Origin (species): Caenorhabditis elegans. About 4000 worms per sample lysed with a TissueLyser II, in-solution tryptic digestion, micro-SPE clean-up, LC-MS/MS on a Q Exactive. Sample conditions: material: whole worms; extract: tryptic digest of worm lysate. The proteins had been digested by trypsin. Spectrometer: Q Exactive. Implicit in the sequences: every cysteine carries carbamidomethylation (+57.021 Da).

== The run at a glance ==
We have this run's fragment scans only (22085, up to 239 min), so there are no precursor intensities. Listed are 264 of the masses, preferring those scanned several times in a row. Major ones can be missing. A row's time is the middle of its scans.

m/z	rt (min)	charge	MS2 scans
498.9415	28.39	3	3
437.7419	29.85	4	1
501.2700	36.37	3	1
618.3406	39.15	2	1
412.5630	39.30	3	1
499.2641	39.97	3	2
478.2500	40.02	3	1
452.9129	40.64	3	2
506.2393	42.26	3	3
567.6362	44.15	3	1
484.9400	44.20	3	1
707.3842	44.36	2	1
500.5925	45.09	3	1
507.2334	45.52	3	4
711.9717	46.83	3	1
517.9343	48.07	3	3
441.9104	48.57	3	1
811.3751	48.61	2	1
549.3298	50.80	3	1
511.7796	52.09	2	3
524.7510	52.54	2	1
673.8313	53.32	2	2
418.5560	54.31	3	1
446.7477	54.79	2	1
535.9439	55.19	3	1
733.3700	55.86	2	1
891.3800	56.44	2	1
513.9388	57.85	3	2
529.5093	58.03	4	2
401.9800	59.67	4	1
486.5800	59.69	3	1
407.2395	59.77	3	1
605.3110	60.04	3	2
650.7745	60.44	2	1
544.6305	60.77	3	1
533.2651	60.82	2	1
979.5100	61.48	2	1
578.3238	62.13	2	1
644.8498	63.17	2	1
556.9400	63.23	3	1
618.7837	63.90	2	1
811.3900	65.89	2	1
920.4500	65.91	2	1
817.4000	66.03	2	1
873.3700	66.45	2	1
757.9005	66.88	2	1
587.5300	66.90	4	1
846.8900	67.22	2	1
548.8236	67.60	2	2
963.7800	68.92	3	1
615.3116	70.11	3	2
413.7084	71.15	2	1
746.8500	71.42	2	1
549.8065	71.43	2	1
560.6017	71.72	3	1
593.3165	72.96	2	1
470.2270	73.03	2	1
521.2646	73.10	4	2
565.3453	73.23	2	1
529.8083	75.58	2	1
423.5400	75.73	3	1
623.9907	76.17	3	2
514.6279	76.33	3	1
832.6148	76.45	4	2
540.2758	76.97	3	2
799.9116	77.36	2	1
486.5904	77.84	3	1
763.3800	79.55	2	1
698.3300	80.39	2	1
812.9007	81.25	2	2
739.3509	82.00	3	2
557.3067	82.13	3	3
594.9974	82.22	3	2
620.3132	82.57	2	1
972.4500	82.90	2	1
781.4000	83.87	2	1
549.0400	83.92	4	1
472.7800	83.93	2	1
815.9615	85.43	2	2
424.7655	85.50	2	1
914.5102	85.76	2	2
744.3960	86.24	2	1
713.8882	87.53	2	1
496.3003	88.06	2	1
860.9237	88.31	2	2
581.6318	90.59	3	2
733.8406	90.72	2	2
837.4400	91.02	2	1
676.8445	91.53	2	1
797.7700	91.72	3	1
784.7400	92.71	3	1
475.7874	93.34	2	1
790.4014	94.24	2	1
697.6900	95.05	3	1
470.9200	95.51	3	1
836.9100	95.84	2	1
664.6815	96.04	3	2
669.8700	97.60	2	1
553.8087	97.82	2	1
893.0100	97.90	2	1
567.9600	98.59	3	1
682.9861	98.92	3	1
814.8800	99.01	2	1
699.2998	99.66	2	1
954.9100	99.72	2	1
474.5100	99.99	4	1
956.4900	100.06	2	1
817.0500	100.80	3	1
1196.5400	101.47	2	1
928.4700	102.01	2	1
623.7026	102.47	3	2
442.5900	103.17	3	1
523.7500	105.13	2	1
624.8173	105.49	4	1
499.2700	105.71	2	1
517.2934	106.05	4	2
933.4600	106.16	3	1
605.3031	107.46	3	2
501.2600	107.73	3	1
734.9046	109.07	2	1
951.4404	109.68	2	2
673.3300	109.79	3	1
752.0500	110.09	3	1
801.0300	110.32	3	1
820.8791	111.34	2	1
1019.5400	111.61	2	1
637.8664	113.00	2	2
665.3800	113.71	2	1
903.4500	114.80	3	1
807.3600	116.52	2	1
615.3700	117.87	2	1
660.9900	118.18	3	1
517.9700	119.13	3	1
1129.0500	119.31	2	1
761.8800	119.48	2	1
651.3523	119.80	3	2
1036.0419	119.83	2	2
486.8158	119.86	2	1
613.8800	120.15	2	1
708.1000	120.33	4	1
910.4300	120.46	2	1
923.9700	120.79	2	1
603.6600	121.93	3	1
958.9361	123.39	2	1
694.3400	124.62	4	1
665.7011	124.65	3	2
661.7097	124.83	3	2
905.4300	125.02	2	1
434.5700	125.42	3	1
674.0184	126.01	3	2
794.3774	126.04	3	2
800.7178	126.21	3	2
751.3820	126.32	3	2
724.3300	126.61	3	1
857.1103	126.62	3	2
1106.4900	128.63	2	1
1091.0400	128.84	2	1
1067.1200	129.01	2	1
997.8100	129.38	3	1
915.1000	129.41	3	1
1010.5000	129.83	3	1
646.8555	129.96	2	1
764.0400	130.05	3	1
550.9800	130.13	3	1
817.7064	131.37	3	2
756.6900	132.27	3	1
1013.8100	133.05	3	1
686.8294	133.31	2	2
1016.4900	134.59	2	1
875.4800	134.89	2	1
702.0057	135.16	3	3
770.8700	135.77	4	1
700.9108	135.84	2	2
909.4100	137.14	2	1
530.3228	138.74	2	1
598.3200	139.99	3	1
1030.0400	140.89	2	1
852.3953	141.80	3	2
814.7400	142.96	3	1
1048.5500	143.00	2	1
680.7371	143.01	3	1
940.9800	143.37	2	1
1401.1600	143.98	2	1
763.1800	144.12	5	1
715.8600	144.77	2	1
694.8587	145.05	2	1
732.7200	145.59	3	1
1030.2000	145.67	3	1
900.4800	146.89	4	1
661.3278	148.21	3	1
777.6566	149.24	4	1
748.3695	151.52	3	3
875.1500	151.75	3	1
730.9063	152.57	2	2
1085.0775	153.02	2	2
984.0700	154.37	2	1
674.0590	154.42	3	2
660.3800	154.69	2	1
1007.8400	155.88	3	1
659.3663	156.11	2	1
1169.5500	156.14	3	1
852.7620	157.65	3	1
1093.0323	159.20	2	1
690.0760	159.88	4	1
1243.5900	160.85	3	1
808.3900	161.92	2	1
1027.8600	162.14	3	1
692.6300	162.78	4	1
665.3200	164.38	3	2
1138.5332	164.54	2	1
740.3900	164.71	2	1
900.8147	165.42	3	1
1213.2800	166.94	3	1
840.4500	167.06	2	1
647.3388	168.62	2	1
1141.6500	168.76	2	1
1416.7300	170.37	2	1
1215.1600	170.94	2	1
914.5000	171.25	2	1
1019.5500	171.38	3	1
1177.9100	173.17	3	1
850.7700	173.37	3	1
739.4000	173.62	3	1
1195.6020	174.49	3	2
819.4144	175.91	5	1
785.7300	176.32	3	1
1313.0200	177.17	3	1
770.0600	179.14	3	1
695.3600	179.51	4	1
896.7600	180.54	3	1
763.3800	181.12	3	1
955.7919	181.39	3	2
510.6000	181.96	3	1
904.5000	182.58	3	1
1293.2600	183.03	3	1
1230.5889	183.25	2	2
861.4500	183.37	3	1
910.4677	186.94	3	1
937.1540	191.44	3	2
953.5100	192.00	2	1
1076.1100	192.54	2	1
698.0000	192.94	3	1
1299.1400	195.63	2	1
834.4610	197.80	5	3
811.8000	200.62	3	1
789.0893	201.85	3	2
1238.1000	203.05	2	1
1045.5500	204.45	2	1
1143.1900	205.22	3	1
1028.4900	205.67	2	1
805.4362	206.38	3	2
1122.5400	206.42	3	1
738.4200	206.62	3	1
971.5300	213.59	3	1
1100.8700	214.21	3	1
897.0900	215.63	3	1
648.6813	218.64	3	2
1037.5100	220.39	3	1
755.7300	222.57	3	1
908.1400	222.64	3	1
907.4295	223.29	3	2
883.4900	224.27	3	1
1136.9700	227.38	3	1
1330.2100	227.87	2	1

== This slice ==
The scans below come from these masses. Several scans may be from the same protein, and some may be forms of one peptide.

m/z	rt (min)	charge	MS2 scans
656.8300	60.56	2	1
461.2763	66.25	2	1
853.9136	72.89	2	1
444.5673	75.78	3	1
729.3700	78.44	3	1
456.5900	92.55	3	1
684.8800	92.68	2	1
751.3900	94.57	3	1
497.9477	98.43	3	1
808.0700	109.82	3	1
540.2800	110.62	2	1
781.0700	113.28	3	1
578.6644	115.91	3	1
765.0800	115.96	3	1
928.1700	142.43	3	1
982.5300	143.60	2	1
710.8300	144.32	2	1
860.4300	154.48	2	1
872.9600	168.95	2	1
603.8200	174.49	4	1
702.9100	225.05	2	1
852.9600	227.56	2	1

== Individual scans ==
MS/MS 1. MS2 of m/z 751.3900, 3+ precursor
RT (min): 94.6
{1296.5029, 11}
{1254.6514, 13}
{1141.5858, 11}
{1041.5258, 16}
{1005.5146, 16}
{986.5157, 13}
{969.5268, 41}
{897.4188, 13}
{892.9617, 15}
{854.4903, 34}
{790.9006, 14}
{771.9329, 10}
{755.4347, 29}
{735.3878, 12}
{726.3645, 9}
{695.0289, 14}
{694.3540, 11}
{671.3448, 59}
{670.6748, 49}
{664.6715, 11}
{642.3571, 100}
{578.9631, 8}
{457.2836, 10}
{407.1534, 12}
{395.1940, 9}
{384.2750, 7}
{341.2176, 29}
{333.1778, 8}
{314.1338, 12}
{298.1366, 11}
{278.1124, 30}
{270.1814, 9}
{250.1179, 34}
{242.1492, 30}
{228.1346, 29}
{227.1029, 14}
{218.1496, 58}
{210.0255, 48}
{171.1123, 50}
What it could be: {"AVAPESVQSQLTADGHLTIDAK selected as M+1": "highly likely, 90%"}
Explained peaks: 218.1496 = y2, 171.1123 = b2, 670.6748 = y19+++, 242.1492 = b3, 1005.5146 = y19++, 790.9006 = y15-NH3++, 1254.6514 = y12, 735.3878 = y14++, 314.1338 = int. PES, 694.3540 = y20+++, 1141.5858 = y11, 726.3645 = y14-H2O++, 333.1778 = y3

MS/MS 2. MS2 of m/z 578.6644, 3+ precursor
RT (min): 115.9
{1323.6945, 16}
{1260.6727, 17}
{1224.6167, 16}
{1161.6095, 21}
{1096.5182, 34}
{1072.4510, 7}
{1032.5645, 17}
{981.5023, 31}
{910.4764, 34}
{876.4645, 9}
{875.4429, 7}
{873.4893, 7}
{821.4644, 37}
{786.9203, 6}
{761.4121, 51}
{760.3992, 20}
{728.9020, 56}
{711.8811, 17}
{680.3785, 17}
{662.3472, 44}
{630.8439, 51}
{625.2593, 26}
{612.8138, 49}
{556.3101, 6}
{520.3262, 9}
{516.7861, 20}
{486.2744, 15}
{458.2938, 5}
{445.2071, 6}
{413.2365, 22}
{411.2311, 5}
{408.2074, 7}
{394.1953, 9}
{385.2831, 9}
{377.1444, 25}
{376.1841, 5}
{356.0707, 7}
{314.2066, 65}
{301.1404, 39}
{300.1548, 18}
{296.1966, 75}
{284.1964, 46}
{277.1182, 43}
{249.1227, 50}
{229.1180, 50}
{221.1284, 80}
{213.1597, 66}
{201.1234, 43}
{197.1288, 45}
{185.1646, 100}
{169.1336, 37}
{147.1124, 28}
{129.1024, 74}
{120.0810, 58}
What it could be: {"LVVVVKDCPGFFVVR": "almost certain, 99%"}
Source protein: Trifunctional enzyme subunit alpha, mitochondrial (ech-1.2, Q9GYT0)
Explained peaks: 185.1646 = a2, 213.1597 = b2, 120.0810 = imm. F, 761.4121 = y13++, 612.8138 = y10++, 662.3472 = y11++, 821.4644 = y7, 1096.5182 = y9, 981.5023 = y8, 711.8811 = y12++, 1224.6167 = y10, 1323.6945 = y11, 520.3262 = y4, 411.2311 = y7++

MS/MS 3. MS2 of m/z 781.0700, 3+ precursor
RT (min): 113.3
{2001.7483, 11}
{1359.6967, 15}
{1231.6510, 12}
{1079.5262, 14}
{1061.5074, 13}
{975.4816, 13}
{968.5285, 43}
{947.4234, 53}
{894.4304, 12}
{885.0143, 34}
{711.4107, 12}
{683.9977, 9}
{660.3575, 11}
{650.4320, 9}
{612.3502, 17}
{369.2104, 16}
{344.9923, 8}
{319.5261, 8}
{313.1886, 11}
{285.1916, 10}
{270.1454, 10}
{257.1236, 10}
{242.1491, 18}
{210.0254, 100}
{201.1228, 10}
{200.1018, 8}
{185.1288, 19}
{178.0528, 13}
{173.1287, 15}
What it could be: {"AIGAQLAENNEYVWAVHTINK": "highly likely, 90%"}
Source protein: CYtochrome P450 family (cyp-31a3, Q9N574)
Explained peaks: 968.5285 = y8, 185.1288 = b2, 242.1491 = b3, 612.3502 = y5, 1359.6967 = y11, 975.4816 = b18-H2O++, 711.4107 = y6, 894.4304 = y15++, 313.1886 = b4, 285.1916 = a4, 257.1236 = int. GAQ

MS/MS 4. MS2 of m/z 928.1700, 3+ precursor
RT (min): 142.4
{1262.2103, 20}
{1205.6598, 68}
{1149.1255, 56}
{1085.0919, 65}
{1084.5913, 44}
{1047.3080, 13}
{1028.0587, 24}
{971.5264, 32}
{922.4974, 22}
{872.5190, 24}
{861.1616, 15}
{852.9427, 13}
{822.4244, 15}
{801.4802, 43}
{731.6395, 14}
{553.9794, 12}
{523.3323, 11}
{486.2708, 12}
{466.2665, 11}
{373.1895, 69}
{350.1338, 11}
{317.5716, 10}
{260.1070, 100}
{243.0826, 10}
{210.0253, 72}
What it could be: {"MQLLEIITHDGTSKETLATAAQLGLK": "highly likely, 90%"}
Source protein: Trifunctional enzyme subunit alpha, mitochondrial (ech-1.2, Q9GYT0)
Explained peaks: 260.1070 = b2, 373.1895 = b3, 1205.6598 = y23++, 1085.0919 = y21++ isotope, 1149.1255 = y22++, 1084.5913 = y21++, 801.4802 = y8, 971.5264 = y19++, 1028.0587 = y20++, 872.5190 = y9, 922.4974 = parent-NH3+++, 1262.2103 = y24++, 486.2708 = b4, 243.0826 = b2-NH3

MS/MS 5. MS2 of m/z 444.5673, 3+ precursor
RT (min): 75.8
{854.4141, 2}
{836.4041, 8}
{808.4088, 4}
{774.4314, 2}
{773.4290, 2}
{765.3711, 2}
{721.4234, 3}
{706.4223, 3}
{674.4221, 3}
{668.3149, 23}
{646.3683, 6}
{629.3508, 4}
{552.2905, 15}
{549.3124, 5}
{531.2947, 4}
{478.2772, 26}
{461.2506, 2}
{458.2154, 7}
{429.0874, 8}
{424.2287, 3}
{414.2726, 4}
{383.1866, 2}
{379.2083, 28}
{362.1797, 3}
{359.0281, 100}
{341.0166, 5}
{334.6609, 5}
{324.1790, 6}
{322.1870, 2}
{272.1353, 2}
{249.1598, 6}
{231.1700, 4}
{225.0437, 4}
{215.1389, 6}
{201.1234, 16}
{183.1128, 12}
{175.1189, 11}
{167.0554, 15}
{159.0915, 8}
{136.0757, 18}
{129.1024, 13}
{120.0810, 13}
What it could be: {"EVWRDPAVGFR": "almost certain, 99%"}
Source protein: Thioredoxin domain-containing protein 17 (txdc-17, Q9BL27)
Explained peaks: 379.2083 = y3, 478.2772 = y4, 668.3149 = b5-H2O, 201.1234 = a2, 552.2905 = y9++, 120.0810 = imm. F, 175.1189 = y1, 159.0915 = imm. W, 836.4041 = b7-H2O, 458.2154 = int. WRD, 646.3683 = y6, 334.6609 = b5-H2O++, 549.3124 = y5, 362.1797 = y3-NH3, 272.1353 = int. RD, 322.1870 = y2, 383.1866 = b6-H2O++, 765.3711 = b6-H2O, 461.2506 = y4-NH3, 854.4141 = b7

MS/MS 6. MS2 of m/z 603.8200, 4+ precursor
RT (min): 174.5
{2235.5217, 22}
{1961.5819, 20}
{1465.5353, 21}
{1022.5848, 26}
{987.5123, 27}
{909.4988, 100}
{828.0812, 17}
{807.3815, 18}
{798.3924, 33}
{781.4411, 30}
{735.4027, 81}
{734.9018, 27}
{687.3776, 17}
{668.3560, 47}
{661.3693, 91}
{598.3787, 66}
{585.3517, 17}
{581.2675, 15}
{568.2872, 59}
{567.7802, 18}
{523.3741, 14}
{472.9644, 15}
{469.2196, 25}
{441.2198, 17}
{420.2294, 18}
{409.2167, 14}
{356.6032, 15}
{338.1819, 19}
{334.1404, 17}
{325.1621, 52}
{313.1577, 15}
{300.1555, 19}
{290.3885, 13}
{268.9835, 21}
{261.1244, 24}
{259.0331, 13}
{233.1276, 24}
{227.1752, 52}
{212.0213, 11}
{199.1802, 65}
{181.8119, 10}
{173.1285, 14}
What it could be: {"SLHMVFTQFGEIIQLMSFRK": "highly likely, 90%"}
Source protein: RRM domain-containing protein (rnp-3, Q21323)
Explained peaks: 909.4988 = y7, 661.3693 = y11++, 568.2872 = b5, 668.3560 = y5, 798.3924 = b7-H2O, 781.4411 = y6, 734.9018 = y12++, 1022.5848 = y8, 469.2196 = b4, 338.1819 = b3, 300.1555 = int. GEI, 334.1404 = int. FGE, 173.1285 = a2

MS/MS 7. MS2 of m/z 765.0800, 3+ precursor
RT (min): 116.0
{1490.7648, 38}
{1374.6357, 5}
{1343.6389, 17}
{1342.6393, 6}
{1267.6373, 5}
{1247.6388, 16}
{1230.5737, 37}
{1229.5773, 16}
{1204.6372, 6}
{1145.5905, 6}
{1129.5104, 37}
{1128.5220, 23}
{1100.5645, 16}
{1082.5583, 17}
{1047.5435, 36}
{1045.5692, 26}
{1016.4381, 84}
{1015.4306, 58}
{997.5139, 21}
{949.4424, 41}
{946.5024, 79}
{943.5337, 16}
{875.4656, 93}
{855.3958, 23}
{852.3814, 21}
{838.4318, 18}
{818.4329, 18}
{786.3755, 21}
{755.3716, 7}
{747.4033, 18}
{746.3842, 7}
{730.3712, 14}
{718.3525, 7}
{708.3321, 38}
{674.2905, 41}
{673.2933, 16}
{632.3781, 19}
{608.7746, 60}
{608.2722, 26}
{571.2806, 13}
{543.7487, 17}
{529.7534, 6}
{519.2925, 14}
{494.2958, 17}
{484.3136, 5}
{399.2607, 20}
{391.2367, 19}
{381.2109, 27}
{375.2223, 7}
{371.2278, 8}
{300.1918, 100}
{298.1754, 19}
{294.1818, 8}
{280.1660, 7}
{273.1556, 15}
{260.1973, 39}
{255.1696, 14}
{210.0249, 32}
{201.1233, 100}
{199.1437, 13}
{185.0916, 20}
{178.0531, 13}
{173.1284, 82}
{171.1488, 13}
What it could be: {"SIVVMSGKPNSFVAGADIQMIK selected as M+1": "almost certain, 99%"}
Source protein: Trifunctional enzyme subunit alpha, mitochondrial (ech-1.2, Q9GYT0)
Explained peaks: 201.1233 = b2, 300.1918 = b3, 875.4656 = y8, 173.1284 = a2, 946.5024 = y9, 260.1973 = y2, 1490.7648 = y14, 1045.5692 = y10, 399.2607 = b4, 632.3781 = y5, 391.2367 = y3, 838.4318 = y16++, 818.4329 = y7, 747.4033 = y6, 1082.5583 = b11-H2O, 1247.6388 = b12, 1100.5645 = b11, 273.1556 = int. SGK, 730.3712 = y6-NH3, 519.2925 = y4, 199.1437 = int. VV, 171.1488 = int. VV-CO

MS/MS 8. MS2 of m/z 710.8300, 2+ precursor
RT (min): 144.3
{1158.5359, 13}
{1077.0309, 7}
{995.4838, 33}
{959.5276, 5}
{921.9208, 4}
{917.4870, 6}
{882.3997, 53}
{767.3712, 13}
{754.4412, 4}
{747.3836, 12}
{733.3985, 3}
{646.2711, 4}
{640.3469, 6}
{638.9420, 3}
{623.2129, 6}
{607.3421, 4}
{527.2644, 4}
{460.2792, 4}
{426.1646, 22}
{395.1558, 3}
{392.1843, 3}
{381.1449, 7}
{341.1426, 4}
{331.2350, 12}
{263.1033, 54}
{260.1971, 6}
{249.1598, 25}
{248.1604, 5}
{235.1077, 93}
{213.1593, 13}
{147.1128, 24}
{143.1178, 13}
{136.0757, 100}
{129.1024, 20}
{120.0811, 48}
What it could be: {"DFYIDCFEALK": "almost certain, 99%"}
Source protein: Regulator of microtubule dynamics protein 1 (sup-35, Q9XWK6)
Explained peaks: 136.0757 = imm. Y, 235.1077 = a2, 263.1033 = b2, 882.3997 = y7, 120.0811 = imm. F, 995.4838 = y8, 147.1128 = y1, 426.1646 = b3, 129.1024 = y1-H2O, 767.3712 = y6, 1158.5359 = y9, 331.2350 = y3, 260.1971 = y2, 607.3421 = y5, 460.2792 = y4

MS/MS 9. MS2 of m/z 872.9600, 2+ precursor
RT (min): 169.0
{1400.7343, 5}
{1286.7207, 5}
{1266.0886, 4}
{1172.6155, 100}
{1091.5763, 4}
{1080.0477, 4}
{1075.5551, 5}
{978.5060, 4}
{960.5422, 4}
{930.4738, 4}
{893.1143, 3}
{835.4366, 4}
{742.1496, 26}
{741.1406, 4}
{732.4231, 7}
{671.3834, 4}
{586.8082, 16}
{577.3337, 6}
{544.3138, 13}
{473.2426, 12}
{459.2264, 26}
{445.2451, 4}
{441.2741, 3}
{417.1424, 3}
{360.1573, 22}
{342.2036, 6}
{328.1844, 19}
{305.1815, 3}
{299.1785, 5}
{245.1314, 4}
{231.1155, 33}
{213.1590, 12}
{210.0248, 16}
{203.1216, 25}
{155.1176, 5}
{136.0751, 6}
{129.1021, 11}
What it could be: no confident match

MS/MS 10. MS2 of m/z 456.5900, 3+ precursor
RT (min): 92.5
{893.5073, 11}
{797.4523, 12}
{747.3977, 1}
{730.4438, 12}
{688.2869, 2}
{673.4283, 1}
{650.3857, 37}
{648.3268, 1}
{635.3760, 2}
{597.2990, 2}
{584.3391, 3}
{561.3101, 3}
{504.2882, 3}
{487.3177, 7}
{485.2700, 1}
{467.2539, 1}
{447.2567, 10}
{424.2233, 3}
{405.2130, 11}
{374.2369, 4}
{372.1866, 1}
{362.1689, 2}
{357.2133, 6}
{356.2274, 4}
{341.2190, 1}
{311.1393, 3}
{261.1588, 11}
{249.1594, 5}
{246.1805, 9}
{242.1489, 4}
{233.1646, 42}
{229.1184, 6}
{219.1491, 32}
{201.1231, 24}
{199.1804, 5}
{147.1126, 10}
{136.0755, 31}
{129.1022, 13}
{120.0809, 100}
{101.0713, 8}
What it could be: {"FVDLYGADKLVK": "almost certain, 99%"}
Source protein: Trifunctional enzyme subunit alpha, mitochondrial (ech-1.2, Q9GYT0)
Explained peaks: 120.0809 = imm. F, 219.1491 = a2, 136.0755 = imm. Y, 201.1231 = int. DL-CO, 129.1022 = y1-H2O, 730.4438 = y7, 405.2130 = int. LYGA, 893.5073 = y8, 147.1126 = y1, 447.2567 = y8++, 246.1805 = y2, 229.1184 = int. DL, 357.2133 = y7-NH3++, 561.3101 = y10++, 362.1689 = b3, 673.4283 = y6, 372.1866 = int. GADK

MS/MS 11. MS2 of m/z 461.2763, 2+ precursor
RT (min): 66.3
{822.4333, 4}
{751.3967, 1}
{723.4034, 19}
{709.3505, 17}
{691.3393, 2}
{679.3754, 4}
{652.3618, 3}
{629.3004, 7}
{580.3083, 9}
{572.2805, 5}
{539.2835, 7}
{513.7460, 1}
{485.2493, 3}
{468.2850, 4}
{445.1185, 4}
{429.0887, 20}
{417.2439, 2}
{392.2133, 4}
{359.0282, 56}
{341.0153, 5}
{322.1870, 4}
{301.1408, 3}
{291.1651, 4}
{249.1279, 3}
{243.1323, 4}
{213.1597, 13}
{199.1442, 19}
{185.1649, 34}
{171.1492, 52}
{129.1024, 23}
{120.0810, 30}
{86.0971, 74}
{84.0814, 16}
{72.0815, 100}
What it could be: {"VVALFTGSK": "almost certain, 99%"}
Source protein: Thioredoxin domain-containing protein 17 (txdc-17, Q9BL27)
Explained peaks: 72.0815 = imm. V, 86.0971 = imm. L/I, 171.1492 = a2, 120.0810 = imm. F, 129.1024 = y1-H2O, 723.4034 = y7, 199.1442 = b2, 84.0814 = imm. K-NH3, 539.2835 = y5, 392.2133 = y4, 291.1651 = y3, 652.3618 = y6

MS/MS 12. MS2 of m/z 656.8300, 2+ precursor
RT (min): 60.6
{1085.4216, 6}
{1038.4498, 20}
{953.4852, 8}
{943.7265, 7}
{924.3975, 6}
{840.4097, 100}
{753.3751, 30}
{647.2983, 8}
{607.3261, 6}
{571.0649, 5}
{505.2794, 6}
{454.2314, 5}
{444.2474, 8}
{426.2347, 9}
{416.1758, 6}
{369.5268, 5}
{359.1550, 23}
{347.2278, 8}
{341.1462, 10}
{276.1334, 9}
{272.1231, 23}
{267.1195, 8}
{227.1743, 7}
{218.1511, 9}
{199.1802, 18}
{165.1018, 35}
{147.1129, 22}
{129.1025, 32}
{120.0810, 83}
What it could be: unassigned

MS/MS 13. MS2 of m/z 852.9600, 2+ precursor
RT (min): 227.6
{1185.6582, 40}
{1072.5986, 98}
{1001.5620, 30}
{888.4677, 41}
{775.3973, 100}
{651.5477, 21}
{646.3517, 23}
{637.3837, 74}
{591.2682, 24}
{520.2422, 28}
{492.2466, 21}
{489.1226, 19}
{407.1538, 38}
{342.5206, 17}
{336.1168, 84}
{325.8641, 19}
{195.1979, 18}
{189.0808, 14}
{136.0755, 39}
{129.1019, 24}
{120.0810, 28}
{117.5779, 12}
What it could be: {"DGYALIALLEALTGER": "almost certain, 99%"}
Source protein: VAB-10B protein (G5EFM3)
Explained peaks: 775.3973 = y7, 1072.5986 = y10, 336.1168 = b3, 888.4677 = y8, 136.0755 = imm. Y, 407.1538 = b4, 1001.5620 = y9, 520.2422 = b5, 646.3517 = y6, 492.2466 = a5

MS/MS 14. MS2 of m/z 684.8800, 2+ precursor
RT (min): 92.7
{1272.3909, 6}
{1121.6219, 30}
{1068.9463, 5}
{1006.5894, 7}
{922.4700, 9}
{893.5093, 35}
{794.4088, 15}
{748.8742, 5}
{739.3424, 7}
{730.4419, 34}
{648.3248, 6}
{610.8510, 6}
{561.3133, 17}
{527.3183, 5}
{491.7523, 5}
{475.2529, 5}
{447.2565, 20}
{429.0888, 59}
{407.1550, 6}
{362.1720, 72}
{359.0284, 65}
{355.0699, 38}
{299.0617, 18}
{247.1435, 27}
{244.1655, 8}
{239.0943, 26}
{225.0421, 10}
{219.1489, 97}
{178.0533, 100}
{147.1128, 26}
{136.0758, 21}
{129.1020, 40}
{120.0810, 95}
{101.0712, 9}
What it could be: {"FVDLYGADKLVK selected as M+1": "almost certain, 99%"}
Source protein: Trifunctional enzyme subunit alpha, mitochondrial (ech-1.2, Q9GYT0)
Explained peaks: 219.1489 = a2, 120.0810 = imm. F, 362.1720 = b3, 129.1020 = y1-H2O, 893.5093 = y8, 730.4419 = y7, 1121.6219 = y10, 247.1435 = b2, 147.1128 = y1, 136.0758 = imm. Y, 447.2565 = y8++, 561.3133 = y10++, 1006.5894 = y9, 610.8510 = y11++, 407.1550 = int. YGAD, 475.2529 = b4

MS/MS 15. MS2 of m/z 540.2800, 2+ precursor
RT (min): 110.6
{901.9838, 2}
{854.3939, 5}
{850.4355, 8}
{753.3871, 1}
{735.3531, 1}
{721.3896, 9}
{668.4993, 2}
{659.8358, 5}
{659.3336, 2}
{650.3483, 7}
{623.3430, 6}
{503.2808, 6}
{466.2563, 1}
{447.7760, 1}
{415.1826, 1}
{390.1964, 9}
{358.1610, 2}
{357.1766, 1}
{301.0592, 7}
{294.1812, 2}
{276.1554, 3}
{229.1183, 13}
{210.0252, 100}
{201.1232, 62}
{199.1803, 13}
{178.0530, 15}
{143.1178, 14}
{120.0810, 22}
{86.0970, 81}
What it could be: no reliable match

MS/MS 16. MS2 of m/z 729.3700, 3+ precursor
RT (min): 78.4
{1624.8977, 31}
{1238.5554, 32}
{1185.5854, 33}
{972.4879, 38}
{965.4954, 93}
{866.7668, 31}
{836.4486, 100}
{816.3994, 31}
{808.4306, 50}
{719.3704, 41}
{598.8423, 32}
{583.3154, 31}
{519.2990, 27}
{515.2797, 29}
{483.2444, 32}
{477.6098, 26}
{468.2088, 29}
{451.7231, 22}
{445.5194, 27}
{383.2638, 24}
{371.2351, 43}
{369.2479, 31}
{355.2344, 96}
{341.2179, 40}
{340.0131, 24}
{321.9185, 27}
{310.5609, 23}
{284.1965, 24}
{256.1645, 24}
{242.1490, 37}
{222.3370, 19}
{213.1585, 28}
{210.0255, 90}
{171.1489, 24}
What it could be: {"TGLKHYTAQGYEAFQETLK selected as M+1": "about even, 60%"}
Source protein: Thioredoxin domain-containing protein 17 (txdc-17, Q9BL27), if the peptide is right
Explained peaks: 836.4486 = y7, 965.4954 = y8, 1185.5854 = y10, 483.2444 = y8++, 816.3994 = y14-NH3++, 519.2990 = b5-H2O

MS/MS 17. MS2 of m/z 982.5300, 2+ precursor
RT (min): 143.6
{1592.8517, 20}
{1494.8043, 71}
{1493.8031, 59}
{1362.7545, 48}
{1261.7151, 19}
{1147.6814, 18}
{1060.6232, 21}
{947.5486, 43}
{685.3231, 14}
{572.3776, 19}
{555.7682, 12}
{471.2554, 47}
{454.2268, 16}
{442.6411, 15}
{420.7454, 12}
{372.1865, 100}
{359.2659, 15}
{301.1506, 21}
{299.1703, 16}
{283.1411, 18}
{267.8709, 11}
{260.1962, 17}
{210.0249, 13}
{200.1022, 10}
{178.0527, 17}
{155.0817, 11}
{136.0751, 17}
What it could be: {"ATQAVMTNSLFLDNVVLK": "almost certain, 99%"}
Source protein: Trifunctional enzyme subunit alpha, mitochondrial (ech-1.2, Q9GYT0)
Explained peaks: 372.1865 = b4, 1494.8043 = y13 isotope, 1493.8031 = y13, 1362.7545 = y12, 471.2554 = b5, 947.5486 = y8, 301.1506 = b3, 1060.6232 = y9, 1592.8517 = y14, 1261.7151 = y11, 572.3776 = y5, 1147.6814 = y10, 283.1411 = b3-H2O, 260.1962 = y2, 299.1703 = int. QAV, 454.2268 = b5-NH3, 359.2659 = y3, 685.3231 = b7-H2O, 155.0817 = b2-H2O, 200.1022 = int. QA

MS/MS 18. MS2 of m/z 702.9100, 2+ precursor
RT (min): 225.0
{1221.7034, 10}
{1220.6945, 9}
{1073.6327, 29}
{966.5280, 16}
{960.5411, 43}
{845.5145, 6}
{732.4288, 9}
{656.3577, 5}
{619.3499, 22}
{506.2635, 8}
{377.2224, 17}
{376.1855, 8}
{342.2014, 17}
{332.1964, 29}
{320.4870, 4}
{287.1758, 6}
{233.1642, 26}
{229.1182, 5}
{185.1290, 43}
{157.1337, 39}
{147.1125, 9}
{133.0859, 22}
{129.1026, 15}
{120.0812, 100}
What it could be: {"LAFLDLLLEMVK": "almost certain, 99%"}
Source protein: CYtochrome P450 family (cyp-31a3, Q9N574)
Explained peaks: 120.0812 = imm. F, 960.5411 = y8, 185.1290 = b2, 157.1337 = a2, 332.1964 = b3, 1073.6327 = y9, 619.3499 = y5, 342.2014 = int. LDL, 377.2224 = y3, 129.1026 = y1-H2O, 1221.7034 = y10 isotope, 1220.6945 = y10, 732.4288 = y6, 147.1125 = y1, 376.1855 = int. FLD, 506.2635 = y4, 845.5145 = y7, 229.1182 = int. LD

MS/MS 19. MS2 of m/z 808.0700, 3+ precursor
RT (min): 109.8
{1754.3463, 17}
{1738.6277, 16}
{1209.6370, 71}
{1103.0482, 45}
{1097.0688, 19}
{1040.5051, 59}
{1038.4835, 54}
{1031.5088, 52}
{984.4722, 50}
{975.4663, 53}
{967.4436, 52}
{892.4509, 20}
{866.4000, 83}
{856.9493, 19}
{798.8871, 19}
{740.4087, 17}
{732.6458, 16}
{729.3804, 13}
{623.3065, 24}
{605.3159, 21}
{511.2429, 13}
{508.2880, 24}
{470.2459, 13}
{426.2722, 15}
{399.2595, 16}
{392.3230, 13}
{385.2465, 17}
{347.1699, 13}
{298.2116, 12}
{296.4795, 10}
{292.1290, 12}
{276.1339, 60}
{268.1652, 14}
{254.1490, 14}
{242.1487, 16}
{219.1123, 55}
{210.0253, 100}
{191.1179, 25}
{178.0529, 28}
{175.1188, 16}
What it could be: {"FAGAYEAVQFEPCQLLKDHAK": "highly likely, 90%"}
Source protein: Trifunctional enzyme subunit alpha, mitochondrial (ech-1.2, Q9GYT0)
Explained peaks: 1209.6370 = y10, 276.1339 = b3, 219.1123 = b2, 191.1179 = a2, 605.3159 = y10++, 892.4509 = y15++, 798.8871 = y13-NH3++, 856.9493 = y14++, 740.4087 = int. PCQLLK, 347.1699 = b4, 292.1290 = int. GAY

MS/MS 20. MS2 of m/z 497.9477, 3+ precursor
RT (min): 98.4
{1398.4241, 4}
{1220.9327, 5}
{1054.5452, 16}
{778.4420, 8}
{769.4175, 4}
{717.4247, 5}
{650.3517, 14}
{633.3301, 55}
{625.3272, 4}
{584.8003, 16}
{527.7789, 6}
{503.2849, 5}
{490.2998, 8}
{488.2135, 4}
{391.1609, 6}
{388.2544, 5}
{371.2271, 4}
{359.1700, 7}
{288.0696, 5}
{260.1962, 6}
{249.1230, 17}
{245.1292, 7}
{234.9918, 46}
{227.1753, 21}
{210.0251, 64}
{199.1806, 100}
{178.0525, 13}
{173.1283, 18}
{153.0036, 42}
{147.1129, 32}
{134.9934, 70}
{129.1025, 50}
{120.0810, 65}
What it could be: {"IIPNFEKFDQLK": "almost certain, 99%"}
Source protein: N-acetyltransferase domain-containing protein (CELE_ZK228.4, A5Z2W6)
Explained peaks: 199.1806 = a2, 120.0810 = imm. F, 633.3301 = y10++, 129.1025 = y1-H2O, 147.1129 = y1, 227.1753 = b2, 1054.5452 = y8, 584.8003 = y9++, 650.3517 = y5, 778.4420 = y6, 359.1700 = int. PNF, 391.1609 = int. NFE, 260.1962 = y2, 527.7789 = y8++, 503.2849 = y4, 388.2544 = y3, 371.2271 = y3-NH3, 488.2135 = int. PNFE

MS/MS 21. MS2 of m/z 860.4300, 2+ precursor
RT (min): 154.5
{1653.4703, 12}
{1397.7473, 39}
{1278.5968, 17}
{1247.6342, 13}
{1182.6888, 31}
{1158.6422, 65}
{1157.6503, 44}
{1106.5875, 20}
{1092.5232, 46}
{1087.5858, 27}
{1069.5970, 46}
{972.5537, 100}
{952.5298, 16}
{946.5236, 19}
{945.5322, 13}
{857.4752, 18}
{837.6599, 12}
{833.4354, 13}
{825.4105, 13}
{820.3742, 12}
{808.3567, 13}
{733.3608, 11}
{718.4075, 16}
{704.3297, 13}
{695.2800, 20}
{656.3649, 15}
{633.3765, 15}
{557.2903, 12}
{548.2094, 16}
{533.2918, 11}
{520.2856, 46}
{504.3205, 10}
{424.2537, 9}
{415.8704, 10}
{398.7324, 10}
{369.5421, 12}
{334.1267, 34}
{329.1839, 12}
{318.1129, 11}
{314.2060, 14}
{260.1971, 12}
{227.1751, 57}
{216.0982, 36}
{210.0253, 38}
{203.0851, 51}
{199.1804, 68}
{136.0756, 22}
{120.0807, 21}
What it could be: {"LLSQWGNLIFHDYN": "highly likely, 95%"}
Source protein: AB hydrolase-1 domain-containing protein (abhd-3.1, Q9U1Z6)
Explained peaks: 199.1804 = a2, 227.1751 = b2, 1092.5232 = y9, 136.0756 = imm. Y, 120.0807 = imm. F, 695.2800 = y5, 1278.5968 = y10, 548.2094 = y4, 314.2060 = b3, 808.3567 = y6, 329.1839 = int. LSQ, 424.2537 = b4-H2O

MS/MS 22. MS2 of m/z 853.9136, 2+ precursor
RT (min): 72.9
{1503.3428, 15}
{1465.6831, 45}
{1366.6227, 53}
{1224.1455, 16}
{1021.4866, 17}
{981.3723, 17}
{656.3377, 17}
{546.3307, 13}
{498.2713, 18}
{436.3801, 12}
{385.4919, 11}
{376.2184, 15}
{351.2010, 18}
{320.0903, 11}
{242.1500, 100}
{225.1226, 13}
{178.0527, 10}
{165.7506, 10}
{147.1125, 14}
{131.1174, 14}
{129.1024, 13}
What it could be: {"IQVSEEDSLCAVQTK": "highly likely, 90%"}
Source protein: Ig-like domain-containing protein (mrps-27, G5ECC9)
Explained peaks: 242.1500 = b2, 1366.6227 = y12, 1465.6831 = y13, 1021.4866 = y9, 376.2184 = y3, 147.1125 = y1, 546.3307 = y5, 129.1024 = y1-H2O, 225.1226 = b2-NH3

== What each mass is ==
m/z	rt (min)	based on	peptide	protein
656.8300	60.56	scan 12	unlabelled	-
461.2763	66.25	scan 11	VVALFTGSK	txdc-17
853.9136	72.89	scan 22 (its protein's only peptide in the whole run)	IQVSEEDSLCAVQTK	mrps-27 (rests on one peptide)
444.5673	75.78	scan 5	EVWRDPAVGFR	txdc-17
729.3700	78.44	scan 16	TGLKHYTAQGYEAFQETLK selected as M+1 (uncertain)	txdc-17, if the peptide is right
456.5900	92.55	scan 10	FVDLYGADKLVK	ech-1.2
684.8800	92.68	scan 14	FVDLYGADKLVK selected as M+1	ech-1.2
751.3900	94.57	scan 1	AVAPESVQSQLTADGHLTIDAK selected as M+1	-
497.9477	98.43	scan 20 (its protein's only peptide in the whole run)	IIPNFEKFDQLK	N-acetyltransferase domain-containing protein (A5Z2W6) (rests on one peptide)
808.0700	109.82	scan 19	FAGAYEAVQFEPCQLLKDHAK	ech-1.2
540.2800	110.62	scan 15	unlabelled	-
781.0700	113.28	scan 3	AIGAQLAENNEYVWAVHTINK	cyp-31a3
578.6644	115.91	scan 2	LVVVVKDCPGFFVVR	ech-1.2
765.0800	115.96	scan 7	SIVVMSGKPNSFVAGADIQMIK selected as M+1	ech-1.2
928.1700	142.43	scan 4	MQLLEIITHDGTSKETLATAAQLGLK	ech-1.2
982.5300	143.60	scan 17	ATQAVMTNSLFLDNVVLK	ech-1.2
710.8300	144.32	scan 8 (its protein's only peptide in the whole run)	DFYIDCFEALK	sup-35 (rests on one peptide)
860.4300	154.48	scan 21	LLSQWGNLIFHDYN	abhd-3.1
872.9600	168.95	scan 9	unlabelled	-
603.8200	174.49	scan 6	SLHMVFTQFGEIIQLMSFRK	rnp-3
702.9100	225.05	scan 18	LAFLDLLLEMVK	cyp-31a3
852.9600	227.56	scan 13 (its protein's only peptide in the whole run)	DGYALIALLEALTGER	VAB-10B protein (G5EFM3) (rests on one peptide)

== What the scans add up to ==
- Scans 2, 4, 7, 10, 14, 17 and 19: 6 peptides of Trifunctional enzyme subunit alpha, mitochondrial (ech-1.2, Q9GYT0). These scans cover residues 105-126, 286-303, 523-548, 552-566, 738-749 and 754-774 of its 781 residues.
- Scans 3 and 18: 2 peptides of CYtochrome P450 family (cyp-31a3, Q9N574). These scans cover residues 190-210 and 269-280 of its 495 residues.
- Scans 5 and 11: 2 peptides of Thioredoxin domain-containing protein 17 (txdc-17, Q9BL27). These scans cover residues 28-36 and 80-90 of its 132 residues. Scan 16 may belong here too.